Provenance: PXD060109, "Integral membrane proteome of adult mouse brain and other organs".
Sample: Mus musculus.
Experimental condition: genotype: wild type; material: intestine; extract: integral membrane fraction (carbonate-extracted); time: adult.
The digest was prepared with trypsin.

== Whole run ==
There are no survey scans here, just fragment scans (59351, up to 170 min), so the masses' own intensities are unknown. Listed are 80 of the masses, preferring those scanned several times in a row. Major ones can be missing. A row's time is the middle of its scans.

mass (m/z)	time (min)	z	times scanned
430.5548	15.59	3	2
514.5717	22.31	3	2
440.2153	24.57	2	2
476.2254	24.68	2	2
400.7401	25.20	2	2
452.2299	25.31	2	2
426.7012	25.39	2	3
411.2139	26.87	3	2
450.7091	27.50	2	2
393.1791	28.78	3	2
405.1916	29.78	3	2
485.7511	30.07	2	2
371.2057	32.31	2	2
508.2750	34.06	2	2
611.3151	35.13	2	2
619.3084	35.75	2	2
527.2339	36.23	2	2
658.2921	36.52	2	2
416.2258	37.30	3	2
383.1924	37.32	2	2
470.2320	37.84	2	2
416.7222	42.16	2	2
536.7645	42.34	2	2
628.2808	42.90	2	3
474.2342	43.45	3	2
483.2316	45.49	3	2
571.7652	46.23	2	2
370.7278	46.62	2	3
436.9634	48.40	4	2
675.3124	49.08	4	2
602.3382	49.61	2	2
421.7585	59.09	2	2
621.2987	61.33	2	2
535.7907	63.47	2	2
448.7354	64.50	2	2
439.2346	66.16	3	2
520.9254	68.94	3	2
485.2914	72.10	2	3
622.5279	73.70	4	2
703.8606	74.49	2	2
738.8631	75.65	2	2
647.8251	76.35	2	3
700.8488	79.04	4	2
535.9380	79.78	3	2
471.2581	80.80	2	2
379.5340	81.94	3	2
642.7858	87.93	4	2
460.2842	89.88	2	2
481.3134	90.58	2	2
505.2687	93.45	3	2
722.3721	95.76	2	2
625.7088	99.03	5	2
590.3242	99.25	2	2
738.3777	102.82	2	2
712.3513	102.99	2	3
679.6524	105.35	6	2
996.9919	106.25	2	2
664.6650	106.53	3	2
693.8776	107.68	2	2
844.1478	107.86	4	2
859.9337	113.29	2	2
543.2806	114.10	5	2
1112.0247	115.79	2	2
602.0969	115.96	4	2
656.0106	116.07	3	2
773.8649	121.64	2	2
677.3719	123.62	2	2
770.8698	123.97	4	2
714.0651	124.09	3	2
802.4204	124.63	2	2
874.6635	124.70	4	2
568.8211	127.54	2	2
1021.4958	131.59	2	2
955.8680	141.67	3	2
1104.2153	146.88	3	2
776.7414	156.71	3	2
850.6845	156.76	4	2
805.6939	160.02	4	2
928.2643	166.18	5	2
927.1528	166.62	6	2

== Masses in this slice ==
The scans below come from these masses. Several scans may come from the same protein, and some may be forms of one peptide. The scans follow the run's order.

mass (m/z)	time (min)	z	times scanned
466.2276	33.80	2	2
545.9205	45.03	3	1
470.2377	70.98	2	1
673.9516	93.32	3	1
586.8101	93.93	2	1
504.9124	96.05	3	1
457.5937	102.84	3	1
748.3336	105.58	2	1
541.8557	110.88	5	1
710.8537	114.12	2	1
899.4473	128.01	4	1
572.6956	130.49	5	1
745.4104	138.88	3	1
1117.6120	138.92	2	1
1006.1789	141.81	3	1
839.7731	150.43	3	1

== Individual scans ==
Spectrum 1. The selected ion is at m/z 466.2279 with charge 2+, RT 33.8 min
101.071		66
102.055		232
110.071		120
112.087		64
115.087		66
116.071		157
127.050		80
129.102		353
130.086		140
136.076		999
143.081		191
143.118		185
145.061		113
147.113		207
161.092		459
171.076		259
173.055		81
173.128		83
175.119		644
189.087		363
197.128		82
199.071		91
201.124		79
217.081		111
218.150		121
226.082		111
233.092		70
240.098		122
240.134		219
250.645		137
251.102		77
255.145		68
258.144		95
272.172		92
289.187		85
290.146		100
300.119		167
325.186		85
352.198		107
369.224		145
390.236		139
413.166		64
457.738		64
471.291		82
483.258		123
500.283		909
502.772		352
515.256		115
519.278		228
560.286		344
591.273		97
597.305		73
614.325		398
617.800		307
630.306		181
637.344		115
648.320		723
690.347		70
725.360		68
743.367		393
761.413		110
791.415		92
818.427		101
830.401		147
Putative peptide: TSENPIDR
Conf.: very high, 99%
Source protein: Lymphocyte antigen 75 (Ly75, Q60767)
Labelled peaks: {"102.055": "imm(E)", "112.087": "imm(R-NH3)", "161.092": "a2", "171.076": "b2-H2O", "175.119": "y1", "189.087": "b2", "250.645": "y4^2+", "290.146": "y2", "300.119": "b3-H2O", "325.186": "int(NPI)", "483.258": "y4-NH3", "500.283": "y4", "597.305": "y5-NH3", "614.325": "y5", "725.360": "y6-H2O", "743.367": "y6", "830.401": "y7"}

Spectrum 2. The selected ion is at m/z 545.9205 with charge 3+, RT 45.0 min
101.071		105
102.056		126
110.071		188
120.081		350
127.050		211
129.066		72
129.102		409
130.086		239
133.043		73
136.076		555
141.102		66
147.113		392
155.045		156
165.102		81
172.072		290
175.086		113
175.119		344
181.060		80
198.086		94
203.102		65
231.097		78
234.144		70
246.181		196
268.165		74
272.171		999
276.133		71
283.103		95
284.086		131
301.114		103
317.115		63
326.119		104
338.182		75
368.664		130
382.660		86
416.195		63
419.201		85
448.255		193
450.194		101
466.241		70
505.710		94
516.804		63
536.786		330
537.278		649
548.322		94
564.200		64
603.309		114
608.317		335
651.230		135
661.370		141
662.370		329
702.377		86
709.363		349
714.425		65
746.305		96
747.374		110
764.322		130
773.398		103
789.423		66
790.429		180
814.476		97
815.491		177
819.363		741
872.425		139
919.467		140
Putative peptide: C(+57.02)EHHSLYTAAQYR
Conf.: high, 90%
Source protein: Lymphocyte antigen 75 (Ly75, Q60767)
Labelled peaks: {"101.071": "imm(Q)", "102.056": "imm(E)", "110.071": "imm(H)", "133.043": "a1", "136.076": "imm(Y)", "175.119": "y1", "317.115": "b5-H2O^2+", "326.119": "b5^2+", "338.182": "y2", "382.660": "b6^2+", "466.241": "y3", "505.710": "b8-H2O^2+", "537.278": "y4", "564.200": "b4", "608.317": "y5", "651.230": "b5", "709.363": "y6", "746.305": "b6-H2O", "764.322": "b6", "872.425": "y7"}

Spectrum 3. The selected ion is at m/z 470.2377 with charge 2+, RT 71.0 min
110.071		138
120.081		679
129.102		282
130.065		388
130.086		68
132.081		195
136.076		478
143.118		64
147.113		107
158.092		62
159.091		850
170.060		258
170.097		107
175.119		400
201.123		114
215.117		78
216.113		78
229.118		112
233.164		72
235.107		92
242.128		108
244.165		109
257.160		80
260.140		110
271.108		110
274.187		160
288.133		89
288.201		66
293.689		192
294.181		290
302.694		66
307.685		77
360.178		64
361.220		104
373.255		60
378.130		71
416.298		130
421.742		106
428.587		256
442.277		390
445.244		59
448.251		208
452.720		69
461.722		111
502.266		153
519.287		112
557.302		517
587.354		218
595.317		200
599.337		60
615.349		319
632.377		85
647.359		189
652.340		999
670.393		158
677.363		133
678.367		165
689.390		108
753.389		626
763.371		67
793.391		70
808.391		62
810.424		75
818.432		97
Putative peptide: WTGFSSVR
Conf.: very high, 99%
Source protein: Lymphocyte antigen 75 (Ly75, Q60767)
Labelled peaks: {"120.081": "imm(F)", "158.092": "y1-NH3", "159.091": "imm(W)", "175.119": "y1", "216.113": "y4-NH3^2+", "257.160": "y2-NH3", "260.140": "a2", "274.187": "y2", "288.133": "b2", "361.220": "y3", "448.251": "y4", "461.722": "precursor-NH3^2+", "595.317": "y5", "652.340": "y6", "753.389": "y7"}

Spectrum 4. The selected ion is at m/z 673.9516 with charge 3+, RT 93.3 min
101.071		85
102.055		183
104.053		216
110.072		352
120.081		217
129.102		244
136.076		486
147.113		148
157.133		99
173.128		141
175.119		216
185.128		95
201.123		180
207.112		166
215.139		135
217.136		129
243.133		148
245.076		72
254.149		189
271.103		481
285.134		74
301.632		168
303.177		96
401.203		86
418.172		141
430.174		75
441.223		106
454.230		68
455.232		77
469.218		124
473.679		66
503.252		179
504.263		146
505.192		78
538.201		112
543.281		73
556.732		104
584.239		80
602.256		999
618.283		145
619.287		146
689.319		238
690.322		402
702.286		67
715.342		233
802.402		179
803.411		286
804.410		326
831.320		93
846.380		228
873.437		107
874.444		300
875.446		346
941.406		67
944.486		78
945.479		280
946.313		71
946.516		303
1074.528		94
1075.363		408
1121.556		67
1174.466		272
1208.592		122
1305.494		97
Putative peptide: YEHGTNEDEVMLPSFHD
Conf.: very high, 99%
Source protein: Lymphocyte antigen 75 (Ly75, Q60767)
Labelled peaks: {"102.055": "imm(E)", "104.053": "imm(M)", "110.072": "imm(H)", "120.081": "imm(F)", "136.076": "imm(Y)", "271.103": "y2", "301.632": "y5^2+", "418.172": "y3", "430.174": "b3", "469.218": "int(PSFH)", "473.679": "b8^2+", "538.201": "b9^2+", "584.239": "y5-H2O", "602.256": "y5", "702.286": "b6", "715.342": "y6", "831.320": "b7", "846.380": "y7", "1174.466": "b10", "1305.494": "b11"}
Further peaks fit a co-eluting peptide: ASLEAAIADAEQR (2+), giving y1 175.119, y2 303.177, b4 401.203, b6 543.281, y5 618.283, y6 689.319, y7 802.402, y8 873.437

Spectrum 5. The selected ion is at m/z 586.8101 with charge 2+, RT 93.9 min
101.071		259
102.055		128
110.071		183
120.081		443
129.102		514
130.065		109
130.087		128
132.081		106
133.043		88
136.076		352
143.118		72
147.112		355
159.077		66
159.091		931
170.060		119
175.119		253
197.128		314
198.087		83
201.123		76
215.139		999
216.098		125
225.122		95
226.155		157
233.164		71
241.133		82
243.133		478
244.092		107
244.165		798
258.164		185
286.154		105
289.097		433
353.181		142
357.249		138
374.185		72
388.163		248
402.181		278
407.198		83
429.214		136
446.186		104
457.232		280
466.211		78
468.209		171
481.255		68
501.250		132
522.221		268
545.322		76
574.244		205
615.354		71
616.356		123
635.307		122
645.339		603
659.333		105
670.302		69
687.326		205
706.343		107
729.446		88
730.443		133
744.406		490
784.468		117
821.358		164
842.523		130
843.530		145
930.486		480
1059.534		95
Putative peptide: LEWVC(+57.02)QIPK
Conf.: very high, 99%
Source protein: Lymphocyte antigen 75 (Ly75, Q60767)
Labelled peaks: {"101.071": "imm(Q)", "102.055": "imm(E)", "129.102": "y1-H2O", "130.087": "y1-NH3", "133.043": "imm(C(cam))", "147.112": "y1", "159.091": "imm(W)", "215.139": "a2", "225.122": "b2-H2O", "226.155": "y2-H2O", "243.133": "b2", "244.165": "y2", "286.154": "int(WV)", "289.097": "int(C(+57.02)Q)", "357.249": "y3", "388.163": "int(VC(+57.02)Q)", "402.181": "int(C(+57.02)QI)", "429.214": "b3", "446.186": "int(WVC(+57.02))", "457.232": "y7-NH3^2+", "501.250": "int(VC(+57.02)QI)", "574.244": "int(WVC(+57.02)Q)", "645.339": "y5", "670.302": "b5-H2O", "744.406": "y6", "930.486": "y7", "1059.534": "y8"}

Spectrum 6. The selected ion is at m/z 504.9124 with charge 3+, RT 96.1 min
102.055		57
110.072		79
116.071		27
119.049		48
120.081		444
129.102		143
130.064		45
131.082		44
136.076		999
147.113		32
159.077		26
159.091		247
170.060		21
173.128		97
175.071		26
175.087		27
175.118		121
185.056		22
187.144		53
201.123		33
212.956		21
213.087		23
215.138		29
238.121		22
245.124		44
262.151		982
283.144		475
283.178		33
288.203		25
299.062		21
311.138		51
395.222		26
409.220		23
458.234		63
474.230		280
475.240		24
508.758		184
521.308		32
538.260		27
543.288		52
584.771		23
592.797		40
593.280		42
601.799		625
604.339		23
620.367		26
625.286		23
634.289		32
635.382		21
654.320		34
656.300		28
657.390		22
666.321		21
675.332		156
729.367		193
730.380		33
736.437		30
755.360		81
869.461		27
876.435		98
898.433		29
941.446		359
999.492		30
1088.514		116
Putative peptide: YFWTGLRDPDSR
Conf.: very high, 99%
Source protein: Lymphocyte antigen 75 (Ly75, Q60767)
Labelled peaks: {"120.081": "imm(F)", "131.082": "int(TG-CO)", "136.076": "imm(Y)", "159.077": "int(TG)", "159.091": "imm(W)", "175.118": "y1", "213.087": "int(DP)", "245.124": "y2-NH3", "262.151": "y2", "283.144": "a2", "311.138": "b2", "458.234": "y8^2+", "474.230": "y4", "508.758": "y9^2+", "592.797": "y10-H2O^2+", "593.280": "y10-NH3^2+", "601.799": "y10^2+", "666.321": "y11-H2O^2+", "675.332": "y11^2+", "898.433": "y8-NH3", "999.492": "y9-NH3"}

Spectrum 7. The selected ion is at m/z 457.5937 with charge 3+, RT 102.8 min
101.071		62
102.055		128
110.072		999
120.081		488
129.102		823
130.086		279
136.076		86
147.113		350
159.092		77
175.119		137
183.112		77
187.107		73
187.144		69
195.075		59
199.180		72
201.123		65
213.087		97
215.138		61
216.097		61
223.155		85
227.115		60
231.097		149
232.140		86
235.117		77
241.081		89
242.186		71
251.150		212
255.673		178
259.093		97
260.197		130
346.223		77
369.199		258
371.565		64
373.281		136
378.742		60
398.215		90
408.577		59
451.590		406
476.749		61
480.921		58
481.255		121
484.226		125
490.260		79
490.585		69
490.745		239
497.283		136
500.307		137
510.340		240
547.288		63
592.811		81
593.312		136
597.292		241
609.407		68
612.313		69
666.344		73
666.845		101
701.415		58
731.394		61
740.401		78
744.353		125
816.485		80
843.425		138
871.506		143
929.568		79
Putative peptide: EEIKDFVHLLK
Conf.: very high, 99%
Source protein: Lymphocyte antigen 75 (Ly75, Q60767)
Labelled peaks: {"102.055": "a1", "110.072": "imm(H)", "120.081": "imm(F)", "129.102": "y1-H2O", "130.086": "y1-NH3", "147.113": "y1", "187.144": "y3^2+", "223.155": "int(HL-CO)", "231.097": "a2", "241.081": "b2-H2O", "242.186": "y2-H2O", "251.150": "int(HL)", "255.673": "y4^2+", "259.093": "b2", "260.197": "y2", "371.565": "y9^3+", "373.281": "y3", "378.742": "y6^2+", "451.590": "precursor-H2O^3+", "490.745": "b8-H2O^2+", "500.307": "y8^2+", "510.340": "y4", "547.288": "b9-H2O^2+", "597.292": "b5-H2O", "609.407": "y5", "744.353": "b6-H2O", "843.425": "b7-H2O", "871.506": "y7"}
Further peaks fit a co-eluting peptide: SRPGVPHPDIQFHFLPSQVIDHGR (6+), giving y1 175.119, y2 232.140, y3 369.199, b4 398.215, y4 484.226, b5 497.283, b7 731.394

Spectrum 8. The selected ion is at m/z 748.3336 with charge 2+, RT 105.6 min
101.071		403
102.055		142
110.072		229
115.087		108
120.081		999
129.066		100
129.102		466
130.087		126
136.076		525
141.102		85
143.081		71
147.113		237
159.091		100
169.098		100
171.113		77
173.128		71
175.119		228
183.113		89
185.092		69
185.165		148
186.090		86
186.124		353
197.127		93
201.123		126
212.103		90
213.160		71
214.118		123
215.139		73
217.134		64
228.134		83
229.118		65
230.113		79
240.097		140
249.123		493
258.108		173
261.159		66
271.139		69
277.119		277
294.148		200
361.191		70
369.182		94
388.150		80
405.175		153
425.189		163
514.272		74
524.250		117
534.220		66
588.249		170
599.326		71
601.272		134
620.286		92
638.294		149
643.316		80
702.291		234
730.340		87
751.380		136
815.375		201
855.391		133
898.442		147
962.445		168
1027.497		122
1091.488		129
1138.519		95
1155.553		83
Putative peptide: FEQEFLNYMM(+15.99)K
Conf.: high, 95%
Source protein: Lymphocyte antigen 75 (Ly75, Q60767)
Labelled peaks: {"101.071": "imm(Q)", "102.055": "imm(E)", "120.081": "imm(F)", "129.102": "y1-H2O", "130.087": "y1-NH3", "136.076": "imm(Y)", "147.113": "y1", "228.134": "int(LN)", "230.113": "int(EQ-CO)", "240.097": "int(EQ-H2O)", "249.123": "a2", "258.108": "int(EQ)", "261.159": "int(FL)", "277.119": "b2", "294.148": "y2", "361.191": "y3-CH4SO", "388.150": "b3-NH3", "405.175": "b3", "425.189": "y3", "524.250": "y4-CH4SO", "534.220": "b4", "588.249": "y4", "601.272": "y9-H2O^2+", "638.294": "y5-CH4SO", "702.291": "y5", "751.380": "y6-CH4SO", "815.375": "y6", "898.442": "y7-CH4SO", "962.445": "y7", "1091.488": "y8", "1155.553": "y9-CH4SO"}

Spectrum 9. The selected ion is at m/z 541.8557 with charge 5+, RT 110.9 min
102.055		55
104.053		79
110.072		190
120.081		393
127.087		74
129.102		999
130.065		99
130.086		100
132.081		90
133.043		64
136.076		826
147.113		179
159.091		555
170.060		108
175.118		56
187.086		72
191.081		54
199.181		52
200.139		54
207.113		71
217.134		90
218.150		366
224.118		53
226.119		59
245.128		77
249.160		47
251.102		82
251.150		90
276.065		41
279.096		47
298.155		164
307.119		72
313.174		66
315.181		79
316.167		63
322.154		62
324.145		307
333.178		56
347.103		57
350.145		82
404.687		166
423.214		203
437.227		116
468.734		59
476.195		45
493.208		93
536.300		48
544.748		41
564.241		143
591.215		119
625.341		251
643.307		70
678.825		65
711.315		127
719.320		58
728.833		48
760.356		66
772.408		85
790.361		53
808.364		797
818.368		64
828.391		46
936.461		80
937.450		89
Putative peptide: VWHLYEDKDYAYWKPFAC(+57.02)DAK
Conf.: very high, 99%
Source protein: Lymphocyte antigen 75 (Ly75, Q60767)
Labelled peaks: {"102.055": "imm(E)", "110.072": "imm(H)", "120.081": "imm(F)", "129.102": "y1-H2O", "130.086": "y1-NH3", "133.043": "imm(C(cam))", "136.076": "imm(Y)", "147.113": "y1", "159.091": "imm(W)", "200.139": "y2-H2O", "217.134": "int(PF-CO)", "218.150": "y2", "245.128": "int(PF)", "251.102": "int(DY-CO)", "251.150": "int(HL)", "276.065": "int(C(+57.02)D)", "279.096": "int(DY)", "315.181": "int(WK)", "316.167": "int(PFA)", "324.145": "int(WH)", "333.178": "y3", "347.103": "int(AC(+57.02)D)", "404.687": "y7^2+", "423.214": "b3", "437.227": "int(WHL)", "468.734": "y8^2+", "476.195": "int(PFAC(+57.02))", "493.208": "y4", "536.300": "b4", "564.241": "y5", "643.307": "y10^2+", "678.825": "y11^2+", "711.315": "y6", "760.356": "y12^2+", "790.361": "y7-H2O", "808.364": "y7", "936.461": "y8"}

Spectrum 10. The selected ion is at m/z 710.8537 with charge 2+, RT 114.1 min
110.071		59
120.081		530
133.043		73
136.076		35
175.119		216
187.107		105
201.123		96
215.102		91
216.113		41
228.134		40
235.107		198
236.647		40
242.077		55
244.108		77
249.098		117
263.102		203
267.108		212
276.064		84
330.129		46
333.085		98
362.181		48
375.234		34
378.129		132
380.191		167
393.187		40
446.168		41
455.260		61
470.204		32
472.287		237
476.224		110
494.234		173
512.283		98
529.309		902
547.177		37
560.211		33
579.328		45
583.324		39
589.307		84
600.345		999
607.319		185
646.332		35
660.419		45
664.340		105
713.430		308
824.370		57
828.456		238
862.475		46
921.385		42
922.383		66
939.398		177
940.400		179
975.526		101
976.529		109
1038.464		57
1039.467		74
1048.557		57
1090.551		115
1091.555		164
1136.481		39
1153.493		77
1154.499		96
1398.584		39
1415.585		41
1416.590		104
Putative peptide: GWEWSDFRPLK
Conf.: high, 90%
Source protein: Lymphocyte antigen 75 (Ly75, Q60767)
Labelled peaks: {"120.081": "imm(F)", "216.113": "a2", "244.108": "b2", "589.307": "y9^2+", "660.419": "y5", "862.475": "y7", "1048.557": "y8"}
Further peaks fit a co-eluting peptide: EHINLGC(+57.02)DVDFDIAGPSIR (3+), giving y1 175.119, b2 267.108, y3 375.234, b3 380.191, y4 472.287, b4 494.234, y5 529.309, y6 600.345, b5 607.319, b6 664.340, y7 713.430, b7 824.370, y8 828.456, b8 939.398, y9 975.526, b9 1038.464, y10 1090.551, b10 1153.493, b12 1415.585

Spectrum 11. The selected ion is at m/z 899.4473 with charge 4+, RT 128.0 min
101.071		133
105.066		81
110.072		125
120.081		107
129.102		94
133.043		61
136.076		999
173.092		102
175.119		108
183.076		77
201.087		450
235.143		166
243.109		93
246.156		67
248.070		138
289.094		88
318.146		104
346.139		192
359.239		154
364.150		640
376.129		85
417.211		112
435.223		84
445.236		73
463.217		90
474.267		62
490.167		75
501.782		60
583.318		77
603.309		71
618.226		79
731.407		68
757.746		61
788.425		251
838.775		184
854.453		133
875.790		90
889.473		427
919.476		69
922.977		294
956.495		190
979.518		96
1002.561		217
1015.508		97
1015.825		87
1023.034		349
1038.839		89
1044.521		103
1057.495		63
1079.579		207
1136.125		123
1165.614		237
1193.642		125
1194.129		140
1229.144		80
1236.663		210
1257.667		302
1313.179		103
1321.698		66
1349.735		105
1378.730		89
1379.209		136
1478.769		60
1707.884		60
Putative peptide: EAYVSC(+57.02)QNQGADLLSIHSAAELAYITGKEDIAR at M+1
Conf.: high, 95%
Source protein: Lymphocyte antigen 75 (Ly75, Q60767)
Labelled peaks: {"101.071": "imm(Q)", "110.072": "imm(H)", "133.043": "imm(C(cam))", "136.076": "imm(Y)", "173.092": "a2", "175.119": "y1", "183.076": "b2-H2O", "201.087": "b2", "243.109": "int(QN)", "246.156": "y2", "248.070": "int(SC(+57.02))", "289.094": "int(C(+57.02)Q)", "346.139": "b3-H2O", "359.239": "y3", "364.150": "b3", "376.129": "int(SC(+57.02)Q)", "435.223": "a4", "445.236": "y8^2+", "463.217": "b4", "474.267": "y4", "501.782": "y9^2+", "583.318": "y10^2+", "603.309": "y5", "731.407": "y6", "757.746": "y21^3+", "788.425": "y7", "838.775": "y24^3+", "854.453": "y16^2+", "889.473": "y8", "919.476": "y26^3+", "922.977": "y17^2+", "979.518": "y18^2+", "1002.561": "y9", "1015.508": "y28^3+", "1023.034": "y19^2+", "1044.521": "y29^3+", "1079.579": "y20^2+", "1136.125": "y21^2+", "1165.614": "y10", "1193.642": "y22^2+", "1229.144": "y23^2+", "1236.663": "y11", "1257.667": "y24^2+", "1313.179": "y25-NH3^2+", "1321.698": "y25^2+", "1349.735": "y12", "1378.730": "y26^2+", "1478.769": "y13", "1707.884": "y16"}

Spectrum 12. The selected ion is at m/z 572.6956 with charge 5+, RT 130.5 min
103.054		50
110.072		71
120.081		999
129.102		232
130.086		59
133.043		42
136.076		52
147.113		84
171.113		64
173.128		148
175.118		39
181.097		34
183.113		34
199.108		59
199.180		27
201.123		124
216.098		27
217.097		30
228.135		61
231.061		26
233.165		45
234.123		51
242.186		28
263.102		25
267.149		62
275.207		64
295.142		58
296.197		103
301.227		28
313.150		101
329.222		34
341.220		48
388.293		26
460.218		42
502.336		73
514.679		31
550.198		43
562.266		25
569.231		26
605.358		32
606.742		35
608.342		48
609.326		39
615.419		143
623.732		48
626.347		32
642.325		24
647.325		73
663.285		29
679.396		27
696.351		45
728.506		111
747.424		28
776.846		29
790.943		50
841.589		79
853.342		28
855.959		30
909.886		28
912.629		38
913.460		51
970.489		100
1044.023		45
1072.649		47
Putative peptide: LSIPTNFFDDESHFHC(+57.02)ALILNLKK
Conf.: very high, 99%
Source protein: Lymphocyte antigen 75 (Ly75, Q60767)
Labelled peaks: {"110.072": "imm(H)", "120.081": "imm(F)", "129.102": "y1-H2O", "130.086": "y1-NH3", "133.043": "imm(C(cam))", "147.113": "y1", "171.113": "int(PT-CO)", "173.128": "a2", "181.097": "int(PT-H2O)", "183.113": "b2-H2O", "199.108": "int(PT)", "201.123": "b2", "216.098": "int(TN)", "228.135": "int(LN)", "231.061": "int(DD)", "242.186": "int(LK)", "263.102": "int(FD)", "267.149": "int(FF-CO)", "275.207": "y2", "295.142": "int(FF)", "296.197": "b3-H2O", "313.150": "int(PTN)", "341.220": "int(ILN)", "388.293": "y3", "460.218": "int(PTNF)", "502.336": "y4", "605.358": "y10^2+", "608.342": "b6-H2O", "609.326": "b6-NH3", "615.419": "y5", "626.347": "b6", "647.325": "y16^3+", "696.351": "y17^3+", "728.506": "y6", "747.424": "y12^2+", "790.943": "y13^2+", "841.589": "y7", "912.629": "y8", "970.489": "y16^2+", "1044.023": "y17^2+", "1072.649": "y9"}

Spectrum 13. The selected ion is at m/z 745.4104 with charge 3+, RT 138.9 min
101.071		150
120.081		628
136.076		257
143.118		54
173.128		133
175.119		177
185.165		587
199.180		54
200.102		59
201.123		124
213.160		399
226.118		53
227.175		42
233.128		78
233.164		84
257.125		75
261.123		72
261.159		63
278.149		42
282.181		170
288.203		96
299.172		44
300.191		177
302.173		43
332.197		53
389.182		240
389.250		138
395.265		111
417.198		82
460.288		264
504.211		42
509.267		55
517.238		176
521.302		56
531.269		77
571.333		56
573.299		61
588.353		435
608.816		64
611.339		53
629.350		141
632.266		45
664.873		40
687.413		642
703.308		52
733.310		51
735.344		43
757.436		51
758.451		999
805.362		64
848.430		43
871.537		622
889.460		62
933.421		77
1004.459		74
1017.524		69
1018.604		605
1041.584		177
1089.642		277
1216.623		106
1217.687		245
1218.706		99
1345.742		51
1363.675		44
Putative peptide: LVSITDPYQQAFLAVQATLR
Conf.: very high, 99%
Source protein: Lymphocyte antigen 75 (Ly75, Q60767)
Labelled peaks: {"101.071": "imm(Q)", "120.081": "imm(F)", "136.076": "imm(Y)", "173.128": "int(SI-CO)", "175.119": "y1", "185.165": "a2", "200.102": "int(QA)", "201.123": "int(SI)", "213.160": "b2", "233.128": "int(PY-CO)", "233.164": "int(FL-CO)", "257.125": "int(QQ)", "261.123": "int(PY)", "261.159": "int(FL)", "282.181": "b3-H2O", "288.203": "y2", "299.172": "int(AVQ)", "300.191": "b3", "302.173": "int(SIT)", "332.197": "int(AFL)", "389.182": "int(PYQ)", "389.250": "y3", "395.265": "b4-H2O", "417.198": "int(SITD)", "460.288": "y4", "504.211": "int(DPYQ)", "517.238": "int(PYQQ)", "611.339": "b6-H2O", "629.350": "b6", "664.873": "y12-NH3^2+", "687.413": "y6", "735.344": "int(PYQQAF)", "758.451": "y7", "871.537": "y8", "889.460": "b8", "1017.524": "b9", "1018.604": "y9", "1089.642": "y10", "1216.623": "b11", "1217.687": "y11"}

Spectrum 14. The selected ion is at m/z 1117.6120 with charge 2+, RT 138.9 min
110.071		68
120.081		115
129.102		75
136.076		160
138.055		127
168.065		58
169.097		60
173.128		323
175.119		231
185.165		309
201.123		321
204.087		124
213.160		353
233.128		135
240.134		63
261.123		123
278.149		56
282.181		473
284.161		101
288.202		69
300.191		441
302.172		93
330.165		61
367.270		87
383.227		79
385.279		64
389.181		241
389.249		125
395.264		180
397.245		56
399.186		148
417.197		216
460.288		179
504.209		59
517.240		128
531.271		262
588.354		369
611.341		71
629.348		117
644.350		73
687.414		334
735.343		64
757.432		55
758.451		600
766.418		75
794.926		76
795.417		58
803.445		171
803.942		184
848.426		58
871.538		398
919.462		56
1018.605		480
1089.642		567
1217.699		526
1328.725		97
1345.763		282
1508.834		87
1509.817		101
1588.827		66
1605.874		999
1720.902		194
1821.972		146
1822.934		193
Same neutral mass as scan 13, in a different charge state and at about the same time. Recurring here: scan 13's y3, y4, y6, y7, y8, y9, y10 and y11.
Putative peptide: LVSITDPYQQAFLAVQATLR
Conf.: very high, 99%
Source protein: Lymphocyte antigen 75 (Ly75, Q60767)
Labelled peaks: {"120.081": "imm(F)", "136.076": "imm(Y)", "173.128": "int(SI-CO)", "175.119": "y1", "185.165": "a2", "201.123": "int(SI)", "213.160": "b2", "233.128": "int(PY-CO)", "261.123": "int(PY)", "282.181": "b3-H2O", "284.161": "int(SIT-H2O)", "288.202": "y2", "300.191": "b3", "302.172": "int(SIT)", "330.165": "int(ITD)", "389.181": "int(PYQ)", "389.249": "y3", "395.264": "b4-H2O", "417.197": "int(SITD)", "460.288": "y4", "504.209": "int(DPYQ)", "517.240": "int(PYQQ)", "611.341": "b6-H2O", "629.348": "b6", "687.414": "y6", "735.343": "int(PYQQAF)", "758.451": "y7", "794.926": "y14-NH3^2+", "803.445": "y14^2+", "803.942": "y14^2+ isotope", "871.538": "y8", "1018.605": "y9", "1089.642": "y10", "1217.699": "y11", "1328.725": "y12-NH3", "1345.763": "y12", "1508.834": "y13", "1605.874": "y14", "1720.902": "y15"}

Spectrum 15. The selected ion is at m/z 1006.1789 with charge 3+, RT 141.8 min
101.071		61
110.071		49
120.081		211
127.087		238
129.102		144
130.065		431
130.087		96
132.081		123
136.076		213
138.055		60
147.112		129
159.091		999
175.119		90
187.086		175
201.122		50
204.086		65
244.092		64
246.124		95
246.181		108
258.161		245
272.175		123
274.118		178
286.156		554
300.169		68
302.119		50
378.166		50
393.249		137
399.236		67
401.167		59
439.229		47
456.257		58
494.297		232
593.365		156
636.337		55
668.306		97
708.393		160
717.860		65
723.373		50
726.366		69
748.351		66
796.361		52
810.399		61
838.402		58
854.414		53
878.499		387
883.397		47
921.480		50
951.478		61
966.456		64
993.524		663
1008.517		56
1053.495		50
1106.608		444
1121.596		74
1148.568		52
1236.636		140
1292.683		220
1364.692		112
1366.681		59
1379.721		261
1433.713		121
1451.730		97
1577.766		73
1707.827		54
Putative peptide: VWLGLSQHSLDQSWSWLDGLDVTFVK
Conf.: very high, 99%
Source protein: Lymphocyte antigen 75 (Ly75, Q60767)
Labelled peaks: {"101.071": "imm(Q)", "110.071": "imm(H)", "120.081": "imm(F)", "129.102": "y1-H2O", "130.087": "y1-NH3", "147.112": "y1", "159.091": "imm(W)", "201.122": "int(LS)", "244.092": "int(DQ)", "246.124": "int(SW-CO)", "246.181": "y2", "258.161": "a2", "272.175": "int(WL-CO)", "274.118": "int(SW)", "286.156": "b2", "300.169": "int(WL)", "393.249": "y3", "399.236": "b3", "401.167": "int(DGLD)", "456.257": "b4", "494.297": "y4", "593.365": "y5", "708.393": "y6", "717.860": "b13-NH3^2+", "726.366": "b13^2+", "810.399": "b14-H2O^2+", "854.414": "b15-NH3^2+", "878.499": "y8", "993.524": "y9", "1008.517": "b9", "1106.608": "y10", "1236.636": "b11", "1292.683": "y11", "1364.692": "b12", "1379.721": "y12", "1433.713": "b13-H2O", "1451.730": "b13", "1707.827": "b15-NH3"}

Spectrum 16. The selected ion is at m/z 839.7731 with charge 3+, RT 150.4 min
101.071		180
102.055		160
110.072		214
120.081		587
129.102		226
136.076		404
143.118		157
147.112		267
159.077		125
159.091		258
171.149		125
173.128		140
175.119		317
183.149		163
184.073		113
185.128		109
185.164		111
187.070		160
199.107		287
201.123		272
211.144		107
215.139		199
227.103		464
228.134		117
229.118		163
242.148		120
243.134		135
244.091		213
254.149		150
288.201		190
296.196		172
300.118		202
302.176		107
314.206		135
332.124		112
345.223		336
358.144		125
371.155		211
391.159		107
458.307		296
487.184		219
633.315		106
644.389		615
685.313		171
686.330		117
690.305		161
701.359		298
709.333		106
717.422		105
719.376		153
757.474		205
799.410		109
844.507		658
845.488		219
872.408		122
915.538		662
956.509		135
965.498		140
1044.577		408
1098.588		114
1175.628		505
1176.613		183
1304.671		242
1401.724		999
Putative peptide: GEQDFIISLLPEMEASLWIGLR
Conf.: very high, 99%
Source protein: Lymphocyte antigen 75 (Ly75, Q60767)
Labelled peaks: {"101.071": "imm(Q)", "102.055": "imm(E)", "120.081": "imm(F)", "159.077": "a2", "159.091": "imm(W)", "173.128": "int(IS-CO)", "175.119": "y1", "183.149": "int(LP-CO)", "187.070": "b2", "199.107": "int(PE-CO)", "201.123": "int(IS)", "211.144": "int(LP)", "227.103": "int(PE)", "244.091": "int(QD)", "288.201": "y2", "296.196": "int(IIS-H2O)", "314.206": "int(IIS)", "332.124": "int(MEA)", "345.223": "y3", "358.144": "int(PEM)", "391.159": "int(QDF)", "458.307": "y4", "487.184": "int(PEME)", "644.389": "y5", "690.305": "b6", "701.359": "y12^2+", "757.474": "y6", "844.507": "y7", "872.408": "b8-H2O", "915.538": "y8", "1044.577": "y9", "1098.588": "b10-H2O", "1175.628": "y10", "1304.671": "y11", "1401.724": "y12"}

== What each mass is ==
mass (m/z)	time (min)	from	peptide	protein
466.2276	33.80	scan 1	TSENPIDR	Ly75
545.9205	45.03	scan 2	C(+57.02)EHHSLYTAAQYR	Ly75
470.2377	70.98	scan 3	WTGFSSVR	Ly75
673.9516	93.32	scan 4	YEHGTNEDEVMLPSFHD	Ly75
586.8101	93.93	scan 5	LEWVC(+57.02)QIPK	Ly75
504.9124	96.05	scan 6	YFWTGLRDPDSR	Ly75
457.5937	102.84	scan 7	EEIKDFVHLLK	Ly75
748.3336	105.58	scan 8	FEQEFLNYMM(+15.99)K	Ly75
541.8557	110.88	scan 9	VWHLYEDKDYAYWKPFAC(+57.02)DAK	Ly75
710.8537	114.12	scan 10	GWEWSDFRPLK	Ly75
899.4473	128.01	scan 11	EAYVSC(+57.02)QNQGADLLSIHSAAELAYITGKEDIAR at M+1	Ly75
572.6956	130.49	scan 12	LSIPTNFFDDESHFHC(+57.02)ALILNLKK	Ly75
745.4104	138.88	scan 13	LVSITDPYQQAFLAVQATLR	Ly75
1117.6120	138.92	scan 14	LVSITDPYQQAFLAVQATLR	Ly75
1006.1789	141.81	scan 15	VWLGLSQHSLDQSWSWLDGLDVTFVK	Ly75
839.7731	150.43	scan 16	GEQDFIISLLPEMEASLWIGLR	Ly75

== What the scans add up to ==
- Scans 1, 2, 3, 4, 5, 6, 7, 8, 9, 10, 11, 12, 13, 14, 15 and 16: 15 peptides of Lymphocyte antigen 75 (Ly75, Q60767). These scans cover residues 110-122, 242-274, 288-298, 536-546, 555-566, 692-702, 765-794, 877-884, 995-1016, 1046-1069, 1139-1158, 1599-1624 and 1699-1723 of its 1723 residues.